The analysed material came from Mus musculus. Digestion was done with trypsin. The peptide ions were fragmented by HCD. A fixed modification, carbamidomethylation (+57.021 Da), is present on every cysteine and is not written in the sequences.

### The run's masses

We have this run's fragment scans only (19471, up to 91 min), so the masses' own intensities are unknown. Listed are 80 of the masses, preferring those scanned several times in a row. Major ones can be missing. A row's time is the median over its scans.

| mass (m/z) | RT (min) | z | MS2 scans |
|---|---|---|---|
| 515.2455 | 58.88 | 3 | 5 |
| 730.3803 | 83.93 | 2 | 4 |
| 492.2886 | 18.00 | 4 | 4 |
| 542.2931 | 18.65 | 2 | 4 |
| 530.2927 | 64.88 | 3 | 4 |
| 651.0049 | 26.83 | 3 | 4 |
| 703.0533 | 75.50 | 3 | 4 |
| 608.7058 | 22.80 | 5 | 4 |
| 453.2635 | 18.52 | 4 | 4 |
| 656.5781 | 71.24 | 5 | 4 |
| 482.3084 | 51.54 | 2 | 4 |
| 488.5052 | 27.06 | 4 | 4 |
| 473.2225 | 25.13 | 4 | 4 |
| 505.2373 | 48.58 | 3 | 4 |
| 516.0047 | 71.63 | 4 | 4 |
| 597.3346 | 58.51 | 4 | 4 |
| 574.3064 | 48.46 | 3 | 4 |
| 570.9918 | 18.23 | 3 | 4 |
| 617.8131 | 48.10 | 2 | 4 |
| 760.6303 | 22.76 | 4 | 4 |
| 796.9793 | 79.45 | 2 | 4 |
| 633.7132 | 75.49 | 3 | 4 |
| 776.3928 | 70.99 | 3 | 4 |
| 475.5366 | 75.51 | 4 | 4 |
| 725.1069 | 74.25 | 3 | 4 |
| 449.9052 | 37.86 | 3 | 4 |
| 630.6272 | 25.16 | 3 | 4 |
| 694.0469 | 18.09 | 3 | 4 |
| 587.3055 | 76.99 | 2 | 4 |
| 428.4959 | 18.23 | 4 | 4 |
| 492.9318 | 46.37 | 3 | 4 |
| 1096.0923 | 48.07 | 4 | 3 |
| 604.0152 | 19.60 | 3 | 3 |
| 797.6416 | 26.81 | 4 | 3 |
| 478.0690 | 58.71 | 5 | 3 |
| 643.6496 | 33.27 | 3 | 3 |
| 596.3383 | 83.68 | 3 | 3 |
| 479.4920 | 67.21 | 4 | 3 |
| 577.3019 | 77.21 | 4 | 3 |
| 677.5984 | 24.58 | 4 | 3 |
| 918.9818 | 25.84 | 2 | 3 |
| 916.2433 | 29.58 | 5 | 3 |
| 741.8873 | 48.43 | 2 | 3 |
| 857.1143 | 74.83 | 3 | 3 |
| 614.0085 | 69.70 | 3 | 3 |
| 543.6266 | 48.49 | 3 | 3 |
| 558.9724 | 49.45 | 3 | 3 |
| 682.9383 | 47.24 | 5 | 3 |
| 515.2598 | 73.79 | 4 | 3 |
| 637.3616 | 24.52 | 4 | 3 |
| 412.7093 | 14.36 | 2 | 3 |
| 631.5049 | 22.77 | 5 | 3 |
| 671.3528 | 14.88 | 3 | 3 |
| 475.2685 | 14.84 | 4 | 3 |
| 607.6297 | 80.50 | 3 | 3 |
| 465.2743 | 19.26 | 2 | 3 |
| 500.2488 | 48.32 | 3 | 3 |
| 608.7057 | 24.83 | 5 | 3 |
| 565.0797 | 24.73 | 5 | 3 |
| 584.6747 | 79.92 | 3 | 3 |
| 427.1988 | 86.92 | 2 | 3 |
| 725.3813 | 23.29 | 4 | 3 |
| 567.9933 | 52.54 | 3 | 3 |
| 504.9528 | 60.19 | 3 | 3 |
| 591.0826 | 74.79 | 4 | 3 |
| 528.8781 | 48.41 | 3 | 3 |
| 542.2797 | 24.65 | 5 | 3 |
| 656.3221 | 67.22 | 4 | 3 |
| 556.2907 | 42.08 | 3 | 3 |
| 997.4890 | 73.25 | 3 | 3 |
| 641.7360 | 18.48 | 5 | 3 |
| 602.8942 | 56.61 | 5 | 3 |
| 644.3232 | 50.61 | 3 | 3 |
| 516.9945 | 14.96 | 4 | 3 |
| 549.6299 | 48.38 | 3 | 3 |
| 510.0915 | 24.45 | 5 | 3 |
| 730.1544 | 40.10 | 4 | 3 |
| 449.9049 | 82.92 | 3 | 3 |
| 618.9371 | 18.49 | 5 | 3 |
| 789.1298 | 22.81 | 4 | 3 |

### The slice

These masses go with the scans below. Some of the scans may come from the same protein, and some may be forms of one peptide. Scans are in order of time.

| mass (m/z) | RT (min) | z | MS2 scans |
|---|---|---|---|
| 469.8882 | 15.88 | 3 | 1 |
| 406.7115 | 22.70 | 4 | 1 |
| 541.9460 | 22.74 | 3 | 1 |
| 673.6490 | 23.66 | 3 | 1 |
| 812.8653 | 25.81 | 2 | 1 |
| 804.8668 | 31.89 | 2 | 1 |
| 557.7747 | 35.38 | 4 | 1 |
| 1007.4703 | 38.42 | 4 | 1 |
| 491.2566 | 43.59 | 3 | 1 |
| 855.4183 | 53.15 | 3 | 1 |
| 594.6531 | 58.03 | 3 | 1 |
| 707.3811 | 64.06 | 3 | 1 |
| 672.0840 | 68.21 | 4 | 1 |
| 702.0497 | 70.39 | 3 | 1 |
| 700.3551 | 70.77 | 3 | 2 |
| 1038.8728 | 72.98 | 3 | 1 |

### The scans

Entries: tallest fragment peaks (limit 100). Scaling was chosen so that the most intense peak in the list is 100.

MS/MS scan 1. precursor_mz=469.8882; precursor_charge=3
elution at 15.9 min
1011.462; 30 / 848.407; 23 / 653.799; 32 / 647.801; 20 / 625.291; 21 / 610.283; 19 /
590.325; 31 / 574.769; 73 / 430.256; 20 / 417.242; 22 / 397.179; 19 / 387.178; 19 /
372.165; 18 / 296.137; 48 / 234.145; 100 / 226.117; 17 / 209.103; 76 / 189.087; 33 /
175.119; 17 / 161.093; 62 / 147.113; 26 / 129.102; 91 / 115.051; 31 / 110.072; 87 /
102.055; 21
Top candidate: TSAHYEENK[+114.0429]SK
Assignment confidence: 99%
Source protein: Cytoplasmic FMR1-interacting protein 2 (Cyfip2, Q5SQX6)
Fragment assignments: 147.113 y(1); 234.145 y(2); 590.325 y(4); 848.407 y(6); 1011.462 y(7); 574.769 y(8)^2+; 610.283 y(9)^2+; 653.799 y(10)^2+; 189.087 b(2); 397.179 b(4); 129.102 y(1)-18; 161.093 a(2); 209.103 int. AH; 296.137 int. SAH; 372.165 int. AHY; 102.055 Imm-E; 110.072 Imm-H

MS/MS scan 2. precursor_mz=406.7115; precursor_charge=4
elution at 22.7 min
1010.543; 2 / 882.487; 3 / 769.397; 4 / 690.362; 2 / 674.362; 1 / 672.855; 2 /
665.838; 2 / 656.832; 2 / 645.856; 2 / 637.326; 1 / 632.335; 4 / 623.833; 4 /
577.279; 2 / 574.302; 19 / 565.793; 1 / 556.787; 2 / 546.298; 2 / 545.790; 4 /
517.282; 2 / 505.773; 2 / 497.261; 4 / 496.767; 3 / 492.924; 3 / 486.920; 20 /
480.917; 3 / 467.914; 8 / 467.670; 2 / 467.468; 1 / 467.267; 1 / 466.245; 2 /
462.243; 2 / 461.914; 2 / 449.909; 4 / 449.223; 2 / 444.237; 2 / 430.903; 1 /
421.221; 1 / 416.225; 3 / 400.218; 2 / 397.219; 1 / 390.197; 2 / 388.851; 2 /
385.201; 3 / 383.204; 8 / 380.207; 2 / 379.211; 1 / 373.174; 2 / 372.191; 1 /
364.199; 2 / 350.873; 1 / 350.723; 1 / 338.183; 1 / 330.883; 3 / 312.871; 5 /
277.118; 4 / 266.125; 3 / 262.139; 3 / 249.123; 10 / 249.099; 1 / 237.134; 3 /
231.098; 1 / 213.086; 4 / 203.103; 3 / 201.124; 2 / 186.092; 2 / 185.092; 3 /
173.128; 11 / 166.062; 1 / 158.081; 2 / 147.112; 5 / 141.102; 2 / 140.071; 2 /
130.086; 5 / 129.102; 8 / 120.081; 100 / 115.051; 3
Top candidate: FETVHQIHK[+114.0429]QDK
Assignment confidence: 99%
Source protein: 55 kDa erythrocyte membrane protein (Mpp1, P70290)
Fragment assignments: 147.112 y(1); 262.139 y(2); 390.197 y(3); 632.335 y(4); 769.397 y(5); 385.201 y(5)^2+; 882.487 y(6); 1010.543 y(7); 505.773 y(7)^2+; 574.302 y(8)^2+; 383.204 y(8)^3+; 623.833 y(9)^2+; 416.225 y(9)^3+; 674.362 y(10)^2+; 449.909 y(10)^3+; 492.924 y(11)^3+; 277.118 b(2); 129.102 y(1)-18; 130.086 y(1)-17; 372.191 y(3)-18; 373.174 y(3)-17; 496.767 y(7)-18^2+; 497.261 y(7)-17^2+; 565.793 y(8)-17^2+; 665.838 y(10)-17^2+; 249.123 a(2); 173.128 int. TV-28; 201.124 int. TV; 203.103 int. ET-28; 213.086 int. ET-18; 231.098 int. ET; 237.134 int. VH; 266.125 int. HQ; 338.183 int. TVH; 379.211 int. HQI; 380.207 int. HK[+114.0429]; 120.081 Imm-F

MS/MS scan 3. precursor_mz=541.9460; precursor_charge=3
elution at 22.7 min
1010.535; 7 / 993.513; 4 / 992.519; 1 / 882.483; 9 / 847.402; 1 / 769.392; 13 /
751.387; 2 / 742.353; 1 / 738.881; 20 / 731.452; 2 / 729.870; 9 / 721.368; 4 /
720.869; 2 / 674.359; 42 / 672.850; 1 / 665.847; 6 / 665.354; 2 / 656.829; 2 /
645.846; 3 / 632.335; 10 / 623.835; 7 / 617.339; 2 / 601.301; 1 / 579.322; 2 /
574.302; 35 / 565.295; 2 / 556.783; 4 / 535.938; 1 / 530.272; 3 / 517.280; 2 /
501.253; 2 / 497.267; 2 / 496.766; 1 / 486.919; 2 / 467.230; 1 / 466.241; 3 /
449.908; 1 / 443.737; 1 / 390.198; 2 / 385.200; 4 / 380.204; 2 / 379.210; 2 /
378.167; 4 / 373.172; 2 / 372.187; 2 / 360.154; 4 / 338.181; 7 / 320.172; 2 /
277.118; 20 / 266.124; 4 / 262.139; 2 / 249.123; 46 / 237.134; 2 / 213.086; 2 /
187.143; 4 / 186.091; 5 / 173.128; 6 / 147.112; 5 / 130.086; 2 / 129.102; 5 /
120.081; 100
The same neutral mass as scan 2, in a different charge state and at about the same time. Shared peaks include scan 2's y(5), y(5)^2+, y(6), y(7), y(8)^2+, y(9)^2+, y(10)^2+ and y(10)^3+.
Top candidate: FETVHQIHK[+114.0429]QDK
Assignment confidence: 99%
Source protein: 55 kDa erythrocyte membrane protein (Mpp1, P70290)
Fragment assignments: 147.112 y(1); 262.139 y(2); 390.198 y(3); 632.335 y(4); 769.392 y(5); 385.200 y(5)^2+; 882.483 y(6); 1010.535 y(7); 574.302 y(8)^2+; 623.835 y(9)^2+; 674.359 y(10)^2+; 449.908 y(10)^3+; 738.881 y(11)^2+; 277.118 b(2); 378.167 b(3); 742.353 b(6); 129.102 y(1)-18; 130.086 y(1)-17; 372.187 y(3)-18; 373.172 y(3)-17; 751.387 y(5)-18; 992.519 y(7)-18; 993.513 y(7)-17; 496.766 y(7)-18^2+; 565.295 y(8)-18^2+; 665.354 y(10)-18^2+; 665.847 y(10)-17^2+; 729.870 y(11)-18^2+; 360.154 b(3)-18; 249.123 a(2); 535.938 parent-18^3+; 237.134 int. VH; 266.124 int. HQ; 320.172 int. TVH-18; 338.181 int. TVH; 379.210 int. HQI; 380.204 int. HK[+114.0429]; 466.241 int. TVHQ; 120.081 Imm-F

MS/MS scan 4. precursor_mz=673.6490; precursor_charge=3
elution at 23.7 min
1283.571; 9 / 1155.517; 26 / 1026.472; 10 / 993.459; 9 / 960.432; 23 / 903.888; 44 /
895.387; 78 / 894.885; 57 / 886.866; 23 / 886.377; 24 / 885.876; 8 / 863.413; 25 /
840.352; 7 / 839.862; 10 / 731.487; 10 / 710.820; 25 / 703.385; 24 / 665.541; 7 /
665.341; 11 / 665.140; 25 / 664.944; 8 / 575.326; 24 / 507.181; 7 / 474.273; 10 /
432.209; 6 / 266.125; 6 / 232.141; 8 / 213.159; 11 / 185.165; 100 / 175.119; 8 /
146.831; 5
Top candidate: VIQEEHQEYCQTK[+114.0429]GR
Assignment confidence: 99%
Source protein: DIS3-like exonuclease 1 (Dis3l, Q8C0S1)
Fragment assignments: 175.119 y(1); 232.141 y(2); 474.273 y(3); 575.326 y(4); 703.385 y(5); 863.413 y(6); 432.209 y(6)^2+; 1026.472 y(7); 1155.517 y(8); 1283.571 y(9); 710.820 y(10)^2+; 839.862 y(12)^2+; 903.888 y(13)^2+; 960.432 y(14)^2+; 213.159 b(2); 993.459 b(8); 894.885 y(13)-18^2+; 895.387 y(13)-17^2+; 885.876 b(13)-17^2+; 185.165 a(2); 266.125 int. HQ

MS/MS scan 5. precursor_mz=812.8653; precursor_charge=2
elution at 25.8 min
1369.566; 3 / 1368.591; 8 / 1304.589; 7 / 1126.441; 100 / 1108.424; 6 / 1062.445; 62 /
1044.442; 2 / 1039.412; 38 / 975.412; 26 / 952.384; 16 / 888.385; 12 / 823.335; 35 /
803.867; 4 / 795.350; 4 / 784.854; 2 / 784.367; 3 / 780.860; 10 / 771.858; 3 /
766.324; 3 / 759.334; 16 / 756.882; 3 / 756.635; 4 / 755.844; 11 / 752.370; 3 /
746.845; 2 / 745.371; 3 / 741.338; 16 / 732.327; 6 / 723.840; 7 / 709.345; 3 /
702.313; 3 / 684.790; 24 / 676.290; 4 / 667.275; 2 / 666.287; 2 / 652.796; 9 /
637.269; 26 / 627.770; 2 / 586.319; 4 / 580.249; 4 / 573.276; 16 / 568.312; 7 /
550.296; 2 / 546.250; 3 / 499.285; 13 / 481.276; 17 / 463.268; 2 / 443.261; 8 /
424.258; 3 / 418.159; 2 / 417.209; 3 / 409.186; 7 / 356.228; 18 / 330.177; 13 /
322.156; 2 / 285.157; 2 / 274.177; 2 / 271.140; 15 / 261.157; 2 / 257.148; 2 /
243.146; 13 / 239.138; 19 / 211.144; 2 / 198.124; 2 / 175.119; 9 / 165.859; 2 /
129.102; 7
Top candidate: [+42.0106]-TLK[+114.0429]SSEGEGGNSM[+15.9949]R
Assignment confidence: 99%
Source protein: 55 kDa erythrocyte membrane protein (Mpp1, P70290)
Fragment assignments: 175.119 y(1); 322.156 y(2); 409.186 y(3); 580.249 y(5); 637.269 y(6); 766.324 y(7); 823.335 y(8); 952.384 y(9); 1039.412 y(10); 1126.441 y(11); 1368.591 y(12); 684.790 y(12)^2+; 741.338 y(13)^2+; 257.148 b(2); 499.285 b(3); 586.319 b(4); 573.276 y(6)-64; 702.313 y(7)-64; 759.334 y(8)-64; 888.385 y(9)-64; 975.412 y(10)-64; 1062.445 y(11)-64; 1108.424 y(11)-18; 1304.589 y(12)-64; 652.796 y(12)-64^2+; 676.290 y(12)-17^2+; 732.327 y(13)-18^2+; 239.138 b(2)-18; 481.276 b(3)-18; 568.312 b(4)-18; 780.860 parent-64^2+; 803.867 parent-18^2+; 330.177 int. K[+114.0429]S; 356.228 int. LK[+114.0429]; 417.209 int. K[+114.0429]SS; 443.261 int. LK[+114.0429]S; 546.250 int. K[+114.0429]SSE

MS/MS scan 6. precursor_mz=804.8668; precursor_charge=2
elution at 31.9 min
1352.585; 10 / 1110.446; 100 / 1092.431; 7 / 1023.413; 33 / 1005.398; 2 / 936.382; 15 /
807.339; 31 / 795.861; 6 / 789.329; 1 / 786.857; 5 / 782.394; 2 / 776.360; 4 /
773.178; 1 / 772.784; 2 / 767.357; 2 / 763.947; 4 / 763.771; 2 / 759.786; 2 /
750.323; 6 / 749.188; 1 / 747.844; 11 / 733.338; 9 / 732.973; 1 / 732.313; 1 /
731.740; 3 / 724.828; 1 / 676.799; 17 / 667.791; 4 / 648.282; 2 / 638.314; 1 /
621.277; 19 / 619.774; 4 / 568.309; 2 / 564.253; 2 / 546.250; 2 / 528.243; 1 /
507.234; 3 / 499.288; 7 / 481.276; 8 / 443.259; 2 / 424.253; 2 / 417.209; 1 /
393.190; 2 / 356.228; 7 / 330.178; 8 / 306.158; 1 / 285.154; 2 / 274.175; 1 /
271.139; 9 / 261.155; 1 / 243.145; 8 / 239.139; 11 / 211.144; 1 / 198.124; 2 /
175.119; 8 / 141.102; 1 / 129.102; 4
Against scan 5, this peptide measures about 16.00 Da lighter. Shared peaks include scan 5's b(3) and y(1). Moved by the same mass: scan 5's y(2) to 306.158, y(3) to 393.190, y(5) to 564.253, y(6) to 621.277, y(7) to 750.323.
Top candidate: [+42.0106]-TLK[+114.0429]SSEGEGGNSMR
Assignment confidence: 99%
Source protein: 55 kDa erythrocyte membrane protein (Mpp1, P70290)
Fragment assignments: 175.119 y(1); 306.158 y(2); 393.190 y(3); 507.234 y(4); 564.253 y(5); 621.277 y(6); 750.323 y(7); 807.339 y(8); 936.382 y(9); 1023.413 y(10); 1110.446 y(11); 1352.585 y(12); 676.799 y(12)^2+; 733.338 y(13)^2+; 499.288 b(3); 546.250 y(5)-18; 732.313 y(7)-18; 789.329 y(8)-18; 1005.398 y(10)-18; 1092.431 y(11)-18; 667.791 y(12)-18^2+; 724.828 y(13)-17^2+; 239.139 b(2)-18; 481.276 b(3)-18; 568.309 b(4)-18; 795.861 parent-18^2+; 330.178 int. K[+114.0429]S; 356.228 int. LK[+114.0429]; 417.209 int. K[+114.0429]SS; 443.259 int. LK[+114.0429]S

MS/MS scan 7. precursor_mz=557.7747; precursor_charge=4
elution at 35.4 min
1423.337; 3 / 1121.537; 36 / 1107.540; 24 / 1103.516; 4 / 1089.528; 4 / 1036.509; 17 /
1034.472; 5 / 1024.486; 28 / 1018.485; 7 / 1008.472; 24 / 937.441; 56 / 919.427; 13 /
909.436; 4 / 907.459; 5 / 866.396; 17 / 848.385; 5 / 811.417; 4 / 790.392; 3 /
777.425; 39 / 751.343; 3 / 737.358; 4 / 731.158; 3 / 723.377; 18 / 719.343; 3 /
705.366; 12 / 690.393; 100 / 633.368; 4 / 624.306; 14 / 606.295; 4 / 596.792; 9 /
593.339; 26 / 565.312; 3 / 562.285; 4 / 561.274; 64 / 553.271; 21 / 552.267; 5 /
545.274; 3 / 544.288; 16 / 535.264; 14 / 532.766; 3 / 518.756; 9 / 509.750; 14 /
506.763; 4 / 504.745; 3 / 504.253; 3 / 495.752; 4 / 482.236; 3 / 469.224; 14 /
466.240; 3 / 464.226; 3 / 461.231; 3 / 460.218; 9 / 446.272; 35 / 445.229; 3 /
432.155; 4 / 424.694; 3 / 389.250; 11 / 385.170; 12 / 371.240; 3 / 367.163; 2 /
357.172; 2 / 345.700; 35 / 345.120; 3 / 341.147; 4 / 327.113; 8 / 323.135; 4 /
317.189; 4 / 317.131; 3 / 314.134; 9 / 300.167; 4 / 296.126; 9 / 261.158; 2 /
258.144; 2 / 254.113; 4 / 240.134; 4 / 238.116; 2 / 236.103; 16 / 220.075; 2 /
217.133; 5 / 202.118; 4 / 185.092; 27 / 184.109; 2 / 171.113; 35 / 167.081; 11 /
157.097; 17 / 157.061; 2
Top candidate: VASVAHSAPSEAPSCSPFGK[+114.0429]K
Assignment confidence: 99%
Source protein: 55 kDa erythrocyte membrane protein (Mpp1, P70290)
Fragment assignments: 389.250 y(2); 446.272 y(3); 593.339 y(4); 690.393 y(5); 345.700 y(5)^2+; 777.425 y(6); 1024.486 y(8); 1121.537 y(9); 561.274 y(9)^2+; 596.792 y(10)^2+; 171.113 b(2); 258.144 b(3); 565.312 b(6); 723.377 b(8); 907.459 b(10); 1036.509 b(11); 518.756 b(11)^2+; 1107.540 b(12); 371.240 y(2)-18; 552.267 y(9)-18^2+; 240.134 b(3)-18; 705.366 b(8)-18; 445.229 b(10)-18^2+; 1018.485 b(11)-18; 509.750 b(11)-18^2+; 1089.528 b(12)-18; 545.274 b(12)-18^2+; 553.271 parent-18^4+; 157.097 int. PS-28; 167.081 int. PS-18; 185.092 int. PS; 296.126 int. PSE-18; 300.167 int. GK[+114.0429]; 314.134 int. PSE; 327.113 int. PSC-18; 345.120 int. PSC; 385.170 int. APSE; 432.155 int. PSCS; 544.288 int. PFGK[+114.0429]

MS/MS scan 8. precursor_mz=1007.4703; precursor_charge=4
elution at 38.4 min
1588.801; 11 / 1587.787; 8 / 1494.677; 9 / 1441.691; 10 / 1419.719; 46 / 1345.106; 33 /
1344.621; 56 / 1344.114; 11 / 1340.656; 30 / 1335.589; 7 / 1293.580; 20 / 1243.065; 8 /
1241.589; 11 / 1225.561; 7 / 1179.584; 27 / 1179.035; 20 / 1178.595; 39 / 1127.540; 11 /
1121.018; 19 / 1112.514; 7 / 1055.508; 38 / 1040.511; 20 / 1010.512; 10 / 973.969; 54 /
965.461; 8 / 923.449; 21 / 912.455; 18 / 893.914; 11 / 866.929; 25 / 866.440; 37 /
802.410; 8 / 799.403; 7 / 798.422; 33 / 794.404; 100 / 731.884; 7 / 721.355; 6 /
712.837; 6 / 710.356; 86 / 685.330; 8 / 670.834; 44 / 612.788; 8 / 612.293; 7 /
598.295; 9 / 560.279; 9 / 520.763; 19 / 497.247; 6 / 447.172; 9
Top candidate: NRPETSLNQSNVTTEDMYTNGSPAPGSPAHAK[+114.0429]GQEAR
Assignment confidence: 99%
Source protein: 55 kDa erythrocyte membrane protein (Mpp1, P70290)
Fragment assignments: 560.279 y(5); 802.410 y(6); 1010.512 y(8); 1178.595 y(10); 1419.719 y(13); 710.356 y(13)^2+; 1587.787 y(15); 794.404 y(15)^2+; 866.440 y(17)^2+; 923.449 y(18)^2+; 973.969 y(19)^2+; 1055.508 y(20)^2+; 1121.018 y(21)^2+; 1243.065 y(23)^2+; 1293.580 y(24)^2+; 1344.114 y(25)^2+; 497.247 b(4); 598.295 b(5); 685.330 b(6); 798.422 b(7); 912.455 b(8); 1040.511 b(9); 520.763 b(9)^2+; 1127.540 b(10); 1241.589 b(11); 1340.656 b(12); 670.834 b(12)^2+; 1441.691 b(13); 721.355 b(13)^2+; 893.914 b(16)^2+; 965.461 y(19)-17^2+; 1112.514 y(21)-17^2+; 1335.589 y(25)-17^2+; 612.293 b(11)-18^2+; 612.788 b(11)-17^2+; 712.837 b(13)-17^2+; 447.172 int. TTED; 1588.801 y(15) M+1

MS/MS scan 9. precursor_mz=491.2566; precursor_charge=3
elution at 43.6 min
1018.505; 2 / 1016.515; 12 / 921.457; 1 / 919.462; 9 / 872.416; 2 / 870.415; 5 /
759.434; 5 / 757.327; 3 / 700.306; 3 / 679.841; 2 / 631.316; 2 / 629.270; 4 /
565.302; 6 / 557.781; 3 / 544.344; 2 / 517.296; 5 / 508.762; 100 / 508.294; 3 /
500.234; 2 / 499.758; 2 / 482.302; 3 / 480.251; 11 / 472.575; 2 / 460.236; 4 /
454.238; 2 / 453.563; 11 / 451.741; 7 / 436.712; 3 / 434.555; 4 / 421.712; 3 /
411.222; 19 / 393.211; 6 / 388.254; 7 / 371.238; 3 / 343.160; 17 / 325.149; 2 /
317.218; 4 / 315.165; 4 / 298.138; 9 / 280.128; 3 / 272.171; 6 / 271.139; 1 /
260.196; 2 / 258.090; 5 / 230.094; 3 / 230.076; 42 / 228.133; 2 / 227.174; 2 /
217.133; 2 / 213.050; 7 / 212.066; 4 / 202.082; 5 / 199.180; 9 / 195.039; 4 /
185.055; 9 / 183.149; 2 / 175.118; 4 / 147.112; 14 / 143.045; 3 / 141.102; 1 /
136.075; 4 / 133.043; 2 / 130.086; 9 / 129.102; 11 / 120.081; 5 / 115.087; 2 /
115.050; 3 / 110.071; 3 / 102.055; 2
Top candidate: DNLIPCK[+114.0429]EAGLK
Assignment confidence: 99%
Source protein: 55 kDa erythrocyte membrane protein (Mpp1, P70290) (or a close relative)
Fragment assignments: 147.112 y(1); 260.196 y(2); 317.218 y(3); 388.254 y(4); 517.296 y(5); 759.434 y(6); 919.462 y(7); 460.236 y(7)^2+; 1016.515 y(8); 508.762 y(8)^2+; 565.302 y(9)^2+; 230.076 b(2); 343.160 b(3); 129.102 y(1)-18; 130.086 y(1)-17; 499.758 y(8)-18^2+; 212.066 b(2)-18; 213.050 b(2)-17; 325.149 b(3)-18; 202.082 a(2); 315.165 a(3); 199.180 int. LI-28; 227.174 int. LI; 228.133 int. NL; 230.094 int. PC-28; 258.090 int. PC; 629.270 int. PCK[+114.0429]E; 700.306 int. PCK[+114.0429]EA; 757.327 int. PCK[+114.0429]EAG; 102.055 Imm-E; 133.043 Imm-C(cam)

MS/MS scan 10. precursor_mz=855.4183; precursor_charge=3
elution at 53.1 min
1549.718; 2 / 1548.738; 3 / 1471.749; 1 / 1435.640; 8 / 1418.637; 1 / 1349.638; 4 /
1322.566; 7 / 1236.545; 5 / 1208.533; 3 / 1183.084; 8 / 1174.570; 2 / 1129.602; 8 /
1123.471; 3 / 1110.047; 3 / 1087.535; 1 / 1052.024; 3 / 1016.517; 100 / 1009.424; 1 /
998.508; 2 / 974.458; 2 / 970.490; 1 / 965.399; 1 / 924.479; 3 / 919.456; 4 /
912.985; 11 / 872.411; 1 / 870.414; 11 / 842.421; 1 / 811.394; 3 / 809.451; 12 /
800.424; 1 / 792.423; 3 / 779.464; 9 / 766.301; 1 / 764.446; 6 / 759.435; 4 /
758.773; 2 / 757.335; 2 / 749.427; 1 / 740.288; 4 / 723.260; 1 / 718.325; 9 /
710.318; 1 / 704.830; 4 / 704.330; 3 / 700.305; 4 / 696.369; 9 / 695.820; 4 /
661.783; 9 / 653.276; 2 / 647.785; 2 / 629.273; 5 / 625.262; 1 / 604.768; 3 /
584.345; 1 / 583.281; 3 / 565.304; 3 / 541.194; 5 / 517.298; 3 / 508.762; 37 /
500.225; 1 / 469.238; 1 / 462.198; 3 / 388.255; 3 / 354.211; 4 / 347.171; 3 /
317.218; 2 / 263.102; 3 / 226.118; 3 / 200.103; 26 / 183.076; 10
Against scan 9, the neutral mass is about 1092.49 Da heavier. Shared peaks include scan 9's y(3), y(4), y(5), y(6), y(7), y(8), y(8)^2+ and y(9)^2+. Moved by the same mass: scan 9's b(2) to 1322.566 (b(11) here), b(3) to 1435.640 (b(12) here).
Top candidate: AQFDYDPQKDNLIPCK[+114.0429]EAGLK
Assignment confidence: 99%
Source protein: 55 kDa erythrocyte membrane protein (Mpp1, P70290)
Fragment assignments: 317.218 y(3); 388.255 y(4); 517.298 y(5); 759.435 y(6); 919.456 y(7); 1016.517 y(8); 508.762 y(8)^2+; 1129.602 y(9); 565.304 y(9)^2+; 1471.749 y(12); 800.424 y(13)^2+; 912.985 y(15)^2+; 970.490 y(16)^2+; 1052.024 y(17)^2+; 1183.084 y(19)^2+; 200.103 b(2); 347.171 b(3); 462.198 b(4); 625.262 b(5); 740.288 b(6); 965.399 b(8); 1208.533 b(10); 604.768 b(10)^2+; 1322.566 b(11); 661.783 b(11)^2+; 1435.640 b(12); 718.325 b(12)^2+; 1548.738 b(13); 998.508 y(8)-18; 1174.570 y(19)-17^2+; 183.076 b(2)-17; 723.260 b(6)-17; 653.276 b(11)-17^2+; 226.118 int. PQ; 263.102 int. FD; 354.211 int. PQK; 469.238 int. DPQK; 500.225 int. PCK[+114.0429]; 541.194 int. FDYD; 583.281 int. PQKDN; 629.273 int. PCK[+114.0429]E; 696.369 int. PQKDNL; 700.305 int. PCK[+114.0429]EA

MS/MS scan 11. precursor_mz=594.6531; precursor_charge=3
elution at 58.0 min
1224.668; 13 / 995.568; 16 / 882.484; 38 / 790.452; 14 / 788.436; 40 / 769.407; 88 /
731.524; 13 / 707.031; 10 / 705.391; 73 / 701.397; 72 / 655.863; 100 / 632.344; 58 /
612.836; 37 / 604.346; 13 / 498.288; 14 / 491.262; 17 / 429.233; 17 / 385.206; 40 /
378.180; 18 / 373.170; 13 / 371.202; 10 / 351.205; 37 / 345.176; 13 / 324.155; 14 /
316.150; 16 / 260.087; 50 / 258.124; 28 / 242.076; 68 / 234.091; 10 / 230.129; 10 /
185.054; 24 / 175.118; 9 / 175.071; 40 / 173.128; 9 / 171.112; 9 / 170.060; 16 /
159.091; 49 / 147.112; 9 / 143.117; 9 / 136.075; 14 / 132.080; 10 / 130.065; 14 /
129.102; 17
Top candidate: DSGLVSDILIHGSK[+114.0429]AR
Assignment confidence: 99%
Source protein: DIS3-like exonuclease 1 (Dis3l, Q8C0S1)
Fragment assignments: 175.118 y(1); 632.344 y(5); 769.407 y(6); 385.206 y(6)^2+; 882.484 y(7); 995.568 y(8); 498.288 y(8)^2+; 655.863 y(11)^2+; 705.391 y(12)^2+; 790.452 y(14)^2+; 260.087 b(3); 373.170 b(4); 185.054 b(2)-18; 242.076 b(3)-18; 175.071 a(2); 345.176 a(4); 143.117 int. GL-28; 171.112 int. GL; 316.150 int. SDI; 429.233 int. SDIL

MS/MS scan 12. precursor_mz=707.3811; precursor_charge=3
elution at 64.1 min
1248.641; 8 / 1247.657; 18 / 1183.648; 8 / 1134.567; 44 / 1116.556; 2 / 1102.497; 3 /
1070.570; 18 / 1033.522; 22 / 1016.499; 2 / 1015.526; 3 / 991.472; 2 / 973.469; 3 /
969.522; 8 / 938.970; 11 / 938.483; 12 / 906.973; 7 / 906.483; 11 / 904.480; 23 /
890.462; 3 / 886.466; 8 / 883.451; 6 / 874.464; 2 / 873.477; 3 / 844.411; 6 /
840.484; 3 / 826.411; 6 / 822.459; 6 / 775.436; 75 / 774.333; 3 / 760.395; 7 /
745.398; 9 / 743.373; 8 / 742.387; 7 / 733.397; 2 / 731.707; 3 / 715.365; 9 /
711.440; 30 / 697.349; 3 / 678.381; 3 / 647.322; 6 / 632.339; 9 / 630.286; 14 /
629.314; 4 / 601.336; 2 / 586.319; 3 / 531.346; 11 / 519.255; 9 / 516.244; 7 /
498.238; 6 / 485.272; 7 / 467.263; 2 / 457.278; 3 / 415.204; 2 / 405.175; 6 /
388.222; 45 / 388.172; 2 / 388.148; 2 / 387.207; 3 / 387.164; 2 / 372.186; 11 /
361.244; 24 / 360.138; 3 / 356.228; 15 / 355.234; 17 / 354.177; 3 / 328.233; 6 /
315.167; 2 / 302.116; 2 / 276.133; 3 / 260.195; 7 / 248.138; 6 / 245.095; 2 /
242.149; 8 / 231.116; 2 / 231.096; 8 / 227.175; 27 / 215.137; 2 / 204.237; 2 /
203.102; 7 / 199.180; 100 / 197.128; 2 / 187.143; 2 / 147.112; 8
Top candidate: LIQFEK[+114.0429]ITEEPM[+15.9949]GITLK
Assignment confidence: 99%
Source protein: 55 kDa erythrocyte membrane protein (Mpp1, P70290)
Fragment assignments: 147.112 y(1); 260.195 y(2); 361.244 y(3); 531.346 y(5); 678.381 y(6); 775.436 y(7); 388.222 y(7)^2+; 904.480 y(8); 1033.522 y(9); 1134.567 y(10); 1247.657 y(11); 745.398 y(12)^2+; 883.451 y(14)^2+; 227.175 b(2); 355.234 b(3); 873.477 b(6); 711.440 y(7)-64; 840.484 y(8)-64; 886.466 y(8)-18; 969.522 y(9)-64; 1016.499 y(9)-17; 1070.570 y(10)-64; 1116.556 y(10)-18; 1183.648 y(11)-64; 938.483 y(15)-18^2+; 938.970 y(15)-17^2+; 485.272 b(4)-17; 199.180 a(2); 187.143 int. IT-28; 197.128 int. IT-18; 203.102 int. TE-28; 215.137 int. IT; 231.096 int. TE; 242.149 int. IQ; 245.095 int. PM[+15.9949]; 248.138 int. QF-28; 276.133 int. QF; 302.116 int. PM[+15.9949]G; 328.233 int. K[+114.0429]I-28; 354.177 int. EK[+114.0429]-18; 356.228 int. K[+114.0429]I; 360.138 int. TEE; 372.186 int. EK[+114.0429]; 387.164 int. QFE-18; 405.175 int. QFE; 457.278 int. K[+114.0429]IT; 516.244 int. PM[+15.9949]GIT; 519.255 int. FEK[+114.0429]; 586.319 int. EK[+114.0429]IT; 632.339 int. FEK[+114.0429]I

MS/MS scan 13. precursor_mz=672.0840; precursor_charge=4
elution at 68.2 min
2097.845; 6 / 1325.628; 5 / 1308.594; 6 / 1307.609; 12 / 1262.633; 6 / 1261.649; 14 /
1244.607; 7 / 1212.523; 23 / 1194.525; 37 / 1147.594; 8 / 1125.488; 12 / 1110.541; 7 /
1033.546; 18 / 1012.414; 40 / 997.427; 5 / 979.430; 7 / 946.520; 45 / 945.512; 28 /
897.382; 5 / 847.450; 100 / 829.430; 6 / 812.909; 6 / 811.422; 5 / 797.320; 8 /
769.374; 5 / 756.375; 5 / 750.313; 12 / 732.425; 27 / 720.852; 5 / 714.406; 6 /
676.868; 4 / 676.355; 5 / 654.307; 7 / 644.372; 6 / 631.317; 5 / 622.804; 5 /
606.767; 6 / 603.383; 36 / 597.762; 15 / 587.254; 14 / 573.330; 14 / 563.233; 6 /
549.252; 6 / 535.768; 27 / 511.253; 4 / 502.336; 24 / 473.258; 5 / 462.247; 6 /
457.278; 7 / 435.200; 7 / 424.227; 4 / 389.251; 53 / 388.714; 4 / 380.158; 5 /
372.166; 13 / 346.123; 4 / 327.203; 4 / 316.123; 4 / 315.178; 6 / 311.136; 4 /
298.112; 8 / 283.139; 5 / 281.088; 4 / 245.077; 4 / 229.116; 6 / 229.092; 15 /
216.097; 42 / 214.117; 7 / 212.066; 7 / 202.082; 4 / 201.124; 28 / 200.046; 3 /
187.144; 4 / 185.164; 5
Top candidate: SQYAHYFDLSLVNNSVDETLK[+114.0429]K
Assignment confidence: 99%
Source protein: 55 kDa erythrocyte membrane protein (Mpp1, P70290)
Fragment assignments: 389.251 y(2); 502.336 y(3); 603.383 y(4); 732.425 y(5); 847.450 y(6); 424.227 y(6)^2+; 946.520 y(7); 1033.546 y(8); 1147.594 y(9); 1261.649 y(10); 631.317 y(10)^2+; 216.097 b(2); 587.254 b(5); 750.313 b(6); 897.382 b(7); 1012.414 b(8); 1125.488 b(9); 1212.523 b(10); 606.767 b(10)^2+; 1325.628 b(11); 714.406 y(5)-18; 829.430 y(6)-18; 1244.607 y(10)-17; 622.804 y(10)-17^2+; 1194.525 b(10)-18; 597.762 b(10)-18^2+; 1307.609 b(11)-18; 1308.594 b(11)-17; 654.307 b(11)-18^2+; 201.124 int. LS; 202.082 int. NS; 214.117 int. VN; 229.092 int. NN; 229.116 int. DL; 245.077 int. DE; 298.112 int. NNS-18; 311.136 int. YF; 316.123 int. NNS; 327.203 int. LVN; 346.123 int. DET; 372.166 int. YAH; 457.278 int. TLK[+114.0429]

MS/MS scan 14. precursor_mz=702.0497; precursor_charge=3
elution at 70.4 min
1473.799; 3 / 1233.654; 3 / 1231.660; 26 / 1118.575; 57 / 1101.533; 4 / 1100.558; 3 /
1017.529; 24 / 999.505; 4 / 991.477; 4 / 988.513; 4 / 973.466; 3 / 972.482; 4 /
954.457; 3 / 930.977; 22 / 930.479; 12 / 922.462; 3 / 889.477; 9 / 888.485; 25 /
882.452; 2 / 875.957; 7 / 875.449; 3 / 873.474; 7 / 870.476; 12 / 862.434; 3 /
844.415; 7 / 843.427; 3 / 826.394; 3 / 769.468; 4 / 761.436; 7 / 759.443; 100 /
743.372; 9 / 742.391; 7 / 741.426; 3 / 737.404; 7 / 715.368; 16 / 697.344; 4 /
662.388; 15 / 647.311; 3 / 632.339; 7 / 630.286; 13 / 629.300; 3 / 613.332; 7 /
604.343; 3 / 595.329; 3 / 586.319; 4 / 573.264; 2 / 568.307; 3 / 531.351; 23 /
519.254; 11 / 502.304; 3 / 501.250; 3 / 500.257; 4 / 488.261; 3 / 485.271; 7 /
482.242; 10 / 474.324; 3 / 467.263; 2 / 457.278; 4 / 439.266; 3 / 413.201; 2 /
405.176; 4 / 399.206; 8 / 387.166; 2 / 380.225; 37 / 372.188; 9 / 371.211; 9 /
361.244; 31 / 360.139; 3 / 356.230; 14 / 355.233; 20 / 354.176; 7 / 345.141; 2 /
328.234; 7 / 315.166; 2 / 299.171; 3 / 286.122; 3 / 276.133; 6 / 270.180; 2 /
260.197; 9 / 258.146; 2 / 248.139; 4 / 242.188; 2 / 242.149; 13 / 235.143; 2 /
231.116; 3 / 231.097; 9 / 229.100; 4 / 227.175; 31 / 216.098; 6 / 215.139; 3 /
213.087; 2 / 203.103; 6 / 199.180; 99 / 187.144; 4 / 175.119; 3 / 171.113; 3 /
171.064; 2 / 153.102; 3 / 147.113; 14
Compared with scan 12, the neutral mass is about 15.99 Da lighter. Shared peaks include scan 12's b(2), b(3), b(6), y(1), y(2), y(3) and y(5). Shifted by that mass, divided by the ion's charge: that scan's y(6) to 662.388, y(7) to 759.443, y(7)^2+ to 380.225, y(8) to 888.485, y(9) to 1017.529.
Top candidate: LIQFEK[+114.0429]ITEEPMGITLK
Assignment confidence: 99%
Source protein: 55 kDa erythrocyte membrane protein (Mpp1, P70290)
Fragment assignments: 147.113 y(1); 260.197 y(2); 361.244 y(3); 474.324 y(4); 531.351 y(5); 662.388 y(6); 759.443 y(7); 380.225 y(7)^2+; 888.485 y(8); 1017.529 y(9); 1118.575 y(10); 1231.660 y(11); 1473.799 y(12); 737.404 y(12)^2+; 875.449 y(14)^2+; 227.175 b(2); 355.233 b(3); 502.304 b(4); 873.474 b(6); 242.188 y(2)-18; 741.426 y(7)-18; 870.476 y(8)-18; 999.505 y(9)-18; 500.257 y(9)-18^2+; 1100.558 y(10)-18; 930.479 y(15)-18^2+; 930.977 y(15)-17^2+; 485.271 b(4)-17; 613.332 b(5)-18; 199.180 a(2); 171.113 int. GI; 187.144 int. IT-28; 203.103 int. TE-28; 213.087 int. TE-18; 215.139 int. IT; 229.100 int. PM; 231.097 int. TE; 242.149 int. IQ; 248.139 int. QF-28; 276.133 int. QF; 286.122 int. PMG; 328.234 int. K[+114.0429]I-28; 354.176 int. EK[+114.0429]-18; 356.230 int. K[+114.0429]I; 360.139 int. TEE; 372.188 int. EK[+114.0429]; 387.166 int. QFE-18; 399.206 int. PMGI; 405.176 int. QFE; 439.266 int. K[+114.0429]IT-18; 457.278 int. K[+114.0429]IT; 519.254 int. FEK[+114.0429]; 586.319 int. EK[+114.0429]IT; 632.339 int. FEK[+114.0429]I; 647.311 int. QFEK[+114.0429]; 875.957 y(14)^2+ M+1

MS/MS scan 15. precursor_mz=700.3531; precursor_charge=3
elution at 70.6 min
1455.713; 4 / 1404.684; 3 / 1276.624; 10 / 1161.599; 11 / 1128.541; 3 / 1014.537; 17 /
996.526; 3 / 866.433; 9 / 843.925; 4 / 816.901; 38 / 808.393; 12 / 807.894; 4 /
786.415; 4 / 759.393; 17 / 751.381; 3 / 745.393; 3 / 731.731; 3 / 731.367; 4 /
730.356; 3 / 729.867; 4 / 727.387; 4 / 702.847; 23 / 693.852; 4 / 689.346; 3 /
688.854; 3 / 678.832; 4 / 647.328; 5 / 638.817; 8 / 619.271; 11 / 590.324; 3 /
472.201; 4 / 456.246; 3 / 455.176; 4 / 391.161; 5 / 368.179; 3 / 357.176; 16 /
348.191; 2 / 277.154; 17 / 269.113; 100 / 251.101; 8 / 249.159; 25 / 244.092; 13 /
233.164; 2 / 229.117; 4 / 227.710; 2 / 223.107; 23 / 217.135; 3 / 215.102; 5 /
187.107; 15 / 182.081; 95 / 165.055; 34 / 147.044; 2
Top candidate: YLAK[+114.0429]HSSIFDQLDVVSY
Assignment confidence: 99%
Source protein: 55 kDa erythrocyte membrane protein (Mpp1, P70290)
Fragment assignments: 182.081 y(1); 269.113 y(2); 368.179 y(3); 277.154 b(2); 348.191 b(3); 590.324 b(4); 727.387 b(5); 1014.537 b(8); 1161.599 b(9); 1276.624 b(10); 638.817 b(10)^2+; 1404.684 b(11); 702.847 b(11)^2+; 759.393 b(12)^2+; 816.901 b(13)^2+; 866.433 b(14)^2+; 251.101 y(2)-18; 996.526 b(8)-18; 807.894 b(13)-18^2+; 808.393 b(13)-17^2+; 249.159 a(2); 187.107 int. VS; 215.102 int. DV; 229.117 int. LD; 244.092 int. DQ; 357.176 int. DQL; 391.161 int. FDQ; 456.246 int. QLDV; 472.201 int. DQLD

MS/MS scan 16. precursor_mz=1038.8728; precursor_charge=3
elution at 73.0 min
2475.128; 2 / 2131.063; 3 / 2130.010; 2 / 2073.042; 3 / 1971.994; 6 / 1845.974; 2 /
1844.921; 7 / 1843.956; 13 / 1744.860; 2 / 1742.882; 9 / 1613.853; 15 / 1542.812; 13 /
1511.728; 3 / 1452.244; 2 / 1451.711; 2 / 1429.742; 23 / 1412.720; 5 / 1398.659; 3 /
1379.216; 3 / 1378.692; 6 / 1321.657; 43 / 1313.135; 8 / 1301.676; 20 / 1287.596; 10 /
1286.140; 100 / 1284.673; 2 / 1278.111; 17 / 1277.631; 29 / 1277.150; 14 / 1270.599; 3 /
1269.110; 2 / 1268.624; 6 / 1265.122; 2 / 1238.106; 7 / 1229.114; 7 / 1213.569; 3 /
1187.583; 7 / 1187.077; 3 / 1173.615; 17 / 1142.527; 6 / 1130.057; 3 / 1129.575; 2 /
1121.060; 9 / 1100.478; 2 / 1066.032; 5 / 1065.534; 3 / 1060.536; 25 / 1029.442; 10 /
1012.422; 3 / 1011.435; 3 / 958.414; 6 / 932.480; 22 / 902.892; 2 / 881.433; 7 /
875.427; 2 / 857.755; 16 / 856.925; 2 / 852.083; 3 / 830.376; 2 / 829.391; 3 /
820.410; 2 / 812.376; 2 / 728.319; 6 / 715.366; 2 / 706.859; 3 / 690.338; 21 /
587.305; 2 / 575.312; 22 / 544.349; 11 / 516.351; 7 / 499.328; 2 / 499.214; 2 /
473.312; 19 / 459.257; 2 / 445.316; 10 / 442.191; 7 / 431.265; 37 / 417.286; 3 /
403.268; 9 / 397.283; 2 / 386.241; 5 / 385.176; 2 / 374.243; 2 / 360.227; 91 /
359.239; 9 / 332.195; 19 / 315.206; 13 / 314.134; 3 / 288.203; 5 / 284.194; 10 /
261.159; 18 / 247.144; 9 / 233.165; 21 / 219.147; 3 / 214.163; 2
Top candidate: IVFIAPTDQGTQTEALQQLQK[+114.0429]DSEAIR
Assignment confidence: 99%
Source protein: 55 kDa erythrocyte membrane protein (Mpp1, P70290)
Fragment assignments: 288.203 y(2); 359.239 y(3); 575.312 y(5); 690.338 y(6); 932.480 y(7); 1060.536 y(8); 1173.615 y(9); 587.305 y(9)^2+; 1301.676 y(10); 1429.742 y(11); 715.366 y(11)^2+; 1542.812 y(12); 1613.853 y(13); 1742.882 y(14); 1843.956 y(15); 1971.994 y(16); 2073.042 y(17); 1065.534 y(18)^2+; 1129.575 y(19)^2+; 1187.077 y(20)^2+; 1286.140 y(22)^2+; 1321.657 y(23)^2+; 1451.711 y(25)^2+; 360.227 b(3); 473.312 b(4); 544.349 b(5); 1378.692 b(24)^2+; 1284.673 y(10)-17; 1412.720 y(11)-17; 706.859 y(11)-17^2+; 1121.060 y(19)-17^2+; 1229.114 y(21)-17^2+; 1277.150 y(22)-18^2+; 1277.631 y(22)-17^2+; 1313.135 y(23)-17^2+; 445.316 a(4); 516.351 a(5); 219.147 int. VF-28; 233.165 int. FI-28; 247.144 int. VF; 261.159 int. FI; 314.134 int. PTD; 332.195 int. FIA; 431.265 int. VFIA; 442.191 int. PTDQ; 499.214 int. PTDQG; 1066.032 y(18)^2+ M+1; 1187.583 y(20)^2+ M+1

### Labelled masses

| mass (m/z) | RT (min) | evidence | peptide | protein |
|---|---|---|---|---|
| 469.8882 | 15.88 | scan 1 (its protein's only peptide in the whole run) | TSAHYEENK[+114.0429]SK | Cyfip2 (rests on one peptide) |
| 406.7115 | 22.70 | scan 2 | FETVHQIHK[+114.0429]QDK | Mpp1 |
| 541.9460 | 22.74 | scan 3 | FETVHQIHK[+114.0429]QDK | Mpp1 |
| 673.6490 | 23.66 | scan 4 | VIQEEHQEYCQTK[+114.0429]GR | Dis3l |
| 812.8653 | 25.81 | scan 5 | [+42.0106]-TLK[+114.0429]SSEGEGGNSM[+15.9949]R | Mpp1 |
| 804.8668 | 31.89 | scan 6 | [+42.0106]-TLK[+114.0429]SSEGEGGNSMR | Mpp1 |
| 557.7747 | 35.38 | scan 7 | VASVAHSAPSEAPSCSPFGK[+114.0429]K | Mpp1 |
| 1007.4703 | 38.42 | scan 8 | NRPETSLNQSNVTTEDMYTNGSPAPGSPAHAK[+114.0429]GQEAR | Mpp1 |
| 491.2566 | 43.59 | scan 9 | DNLIPCK[+114.0429]EAGLK | Mpp1 (or a close relative) |
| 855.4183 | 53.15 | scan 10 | AQFDYDPQKDNLIPCK[+114.0429]EAGLK | Mpp1 |
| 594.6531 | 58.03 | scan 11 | DSGLVSDILIHGSK[+114.0429]AR | Dis3l |
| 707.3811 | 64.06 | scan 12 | LIQFEK[+114.0429]ITEEPM[+15.9949]GITLK | Mpp1 |
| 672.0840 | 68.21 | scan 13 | SQYAHYFDLSLVNNSVDETLK[+114.0429]K | Mpp1 |
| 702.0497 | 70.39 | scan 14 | LIQFEK[+114.0429]ITEEPMGITLK | Mpp1 |
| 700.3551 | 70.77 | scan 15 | YLAK[+114.0429]HSSIFDQLDVVSY | Mpp1 |
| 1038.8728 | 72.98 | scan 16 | IVFIAPTDQGTQTEALQQLQK[+114.0429]DSEAIR | Mpp1 |

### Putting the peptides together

- Scans 2, 3, 5, 6, 7, 8, 9, 10, 12, 13, 14, 15 and 16: 10 peptides of 55 kDa erythrocyte membrane protein (Mpp1, P70290). These scans cover residues 2-15, 31-67, 71-87, 165-185, 228-248, 255-271, 363-374 and 397-445 of its 466 residues. 1 of the peptides could also come from a close relative.
- Scans 4 and 11: 2 peptides of DIS3-like exonuclease 1 (Dis3l, Q8C0S1). These scans cover residues 270-285 and 1016-1030 of its 1053 residues.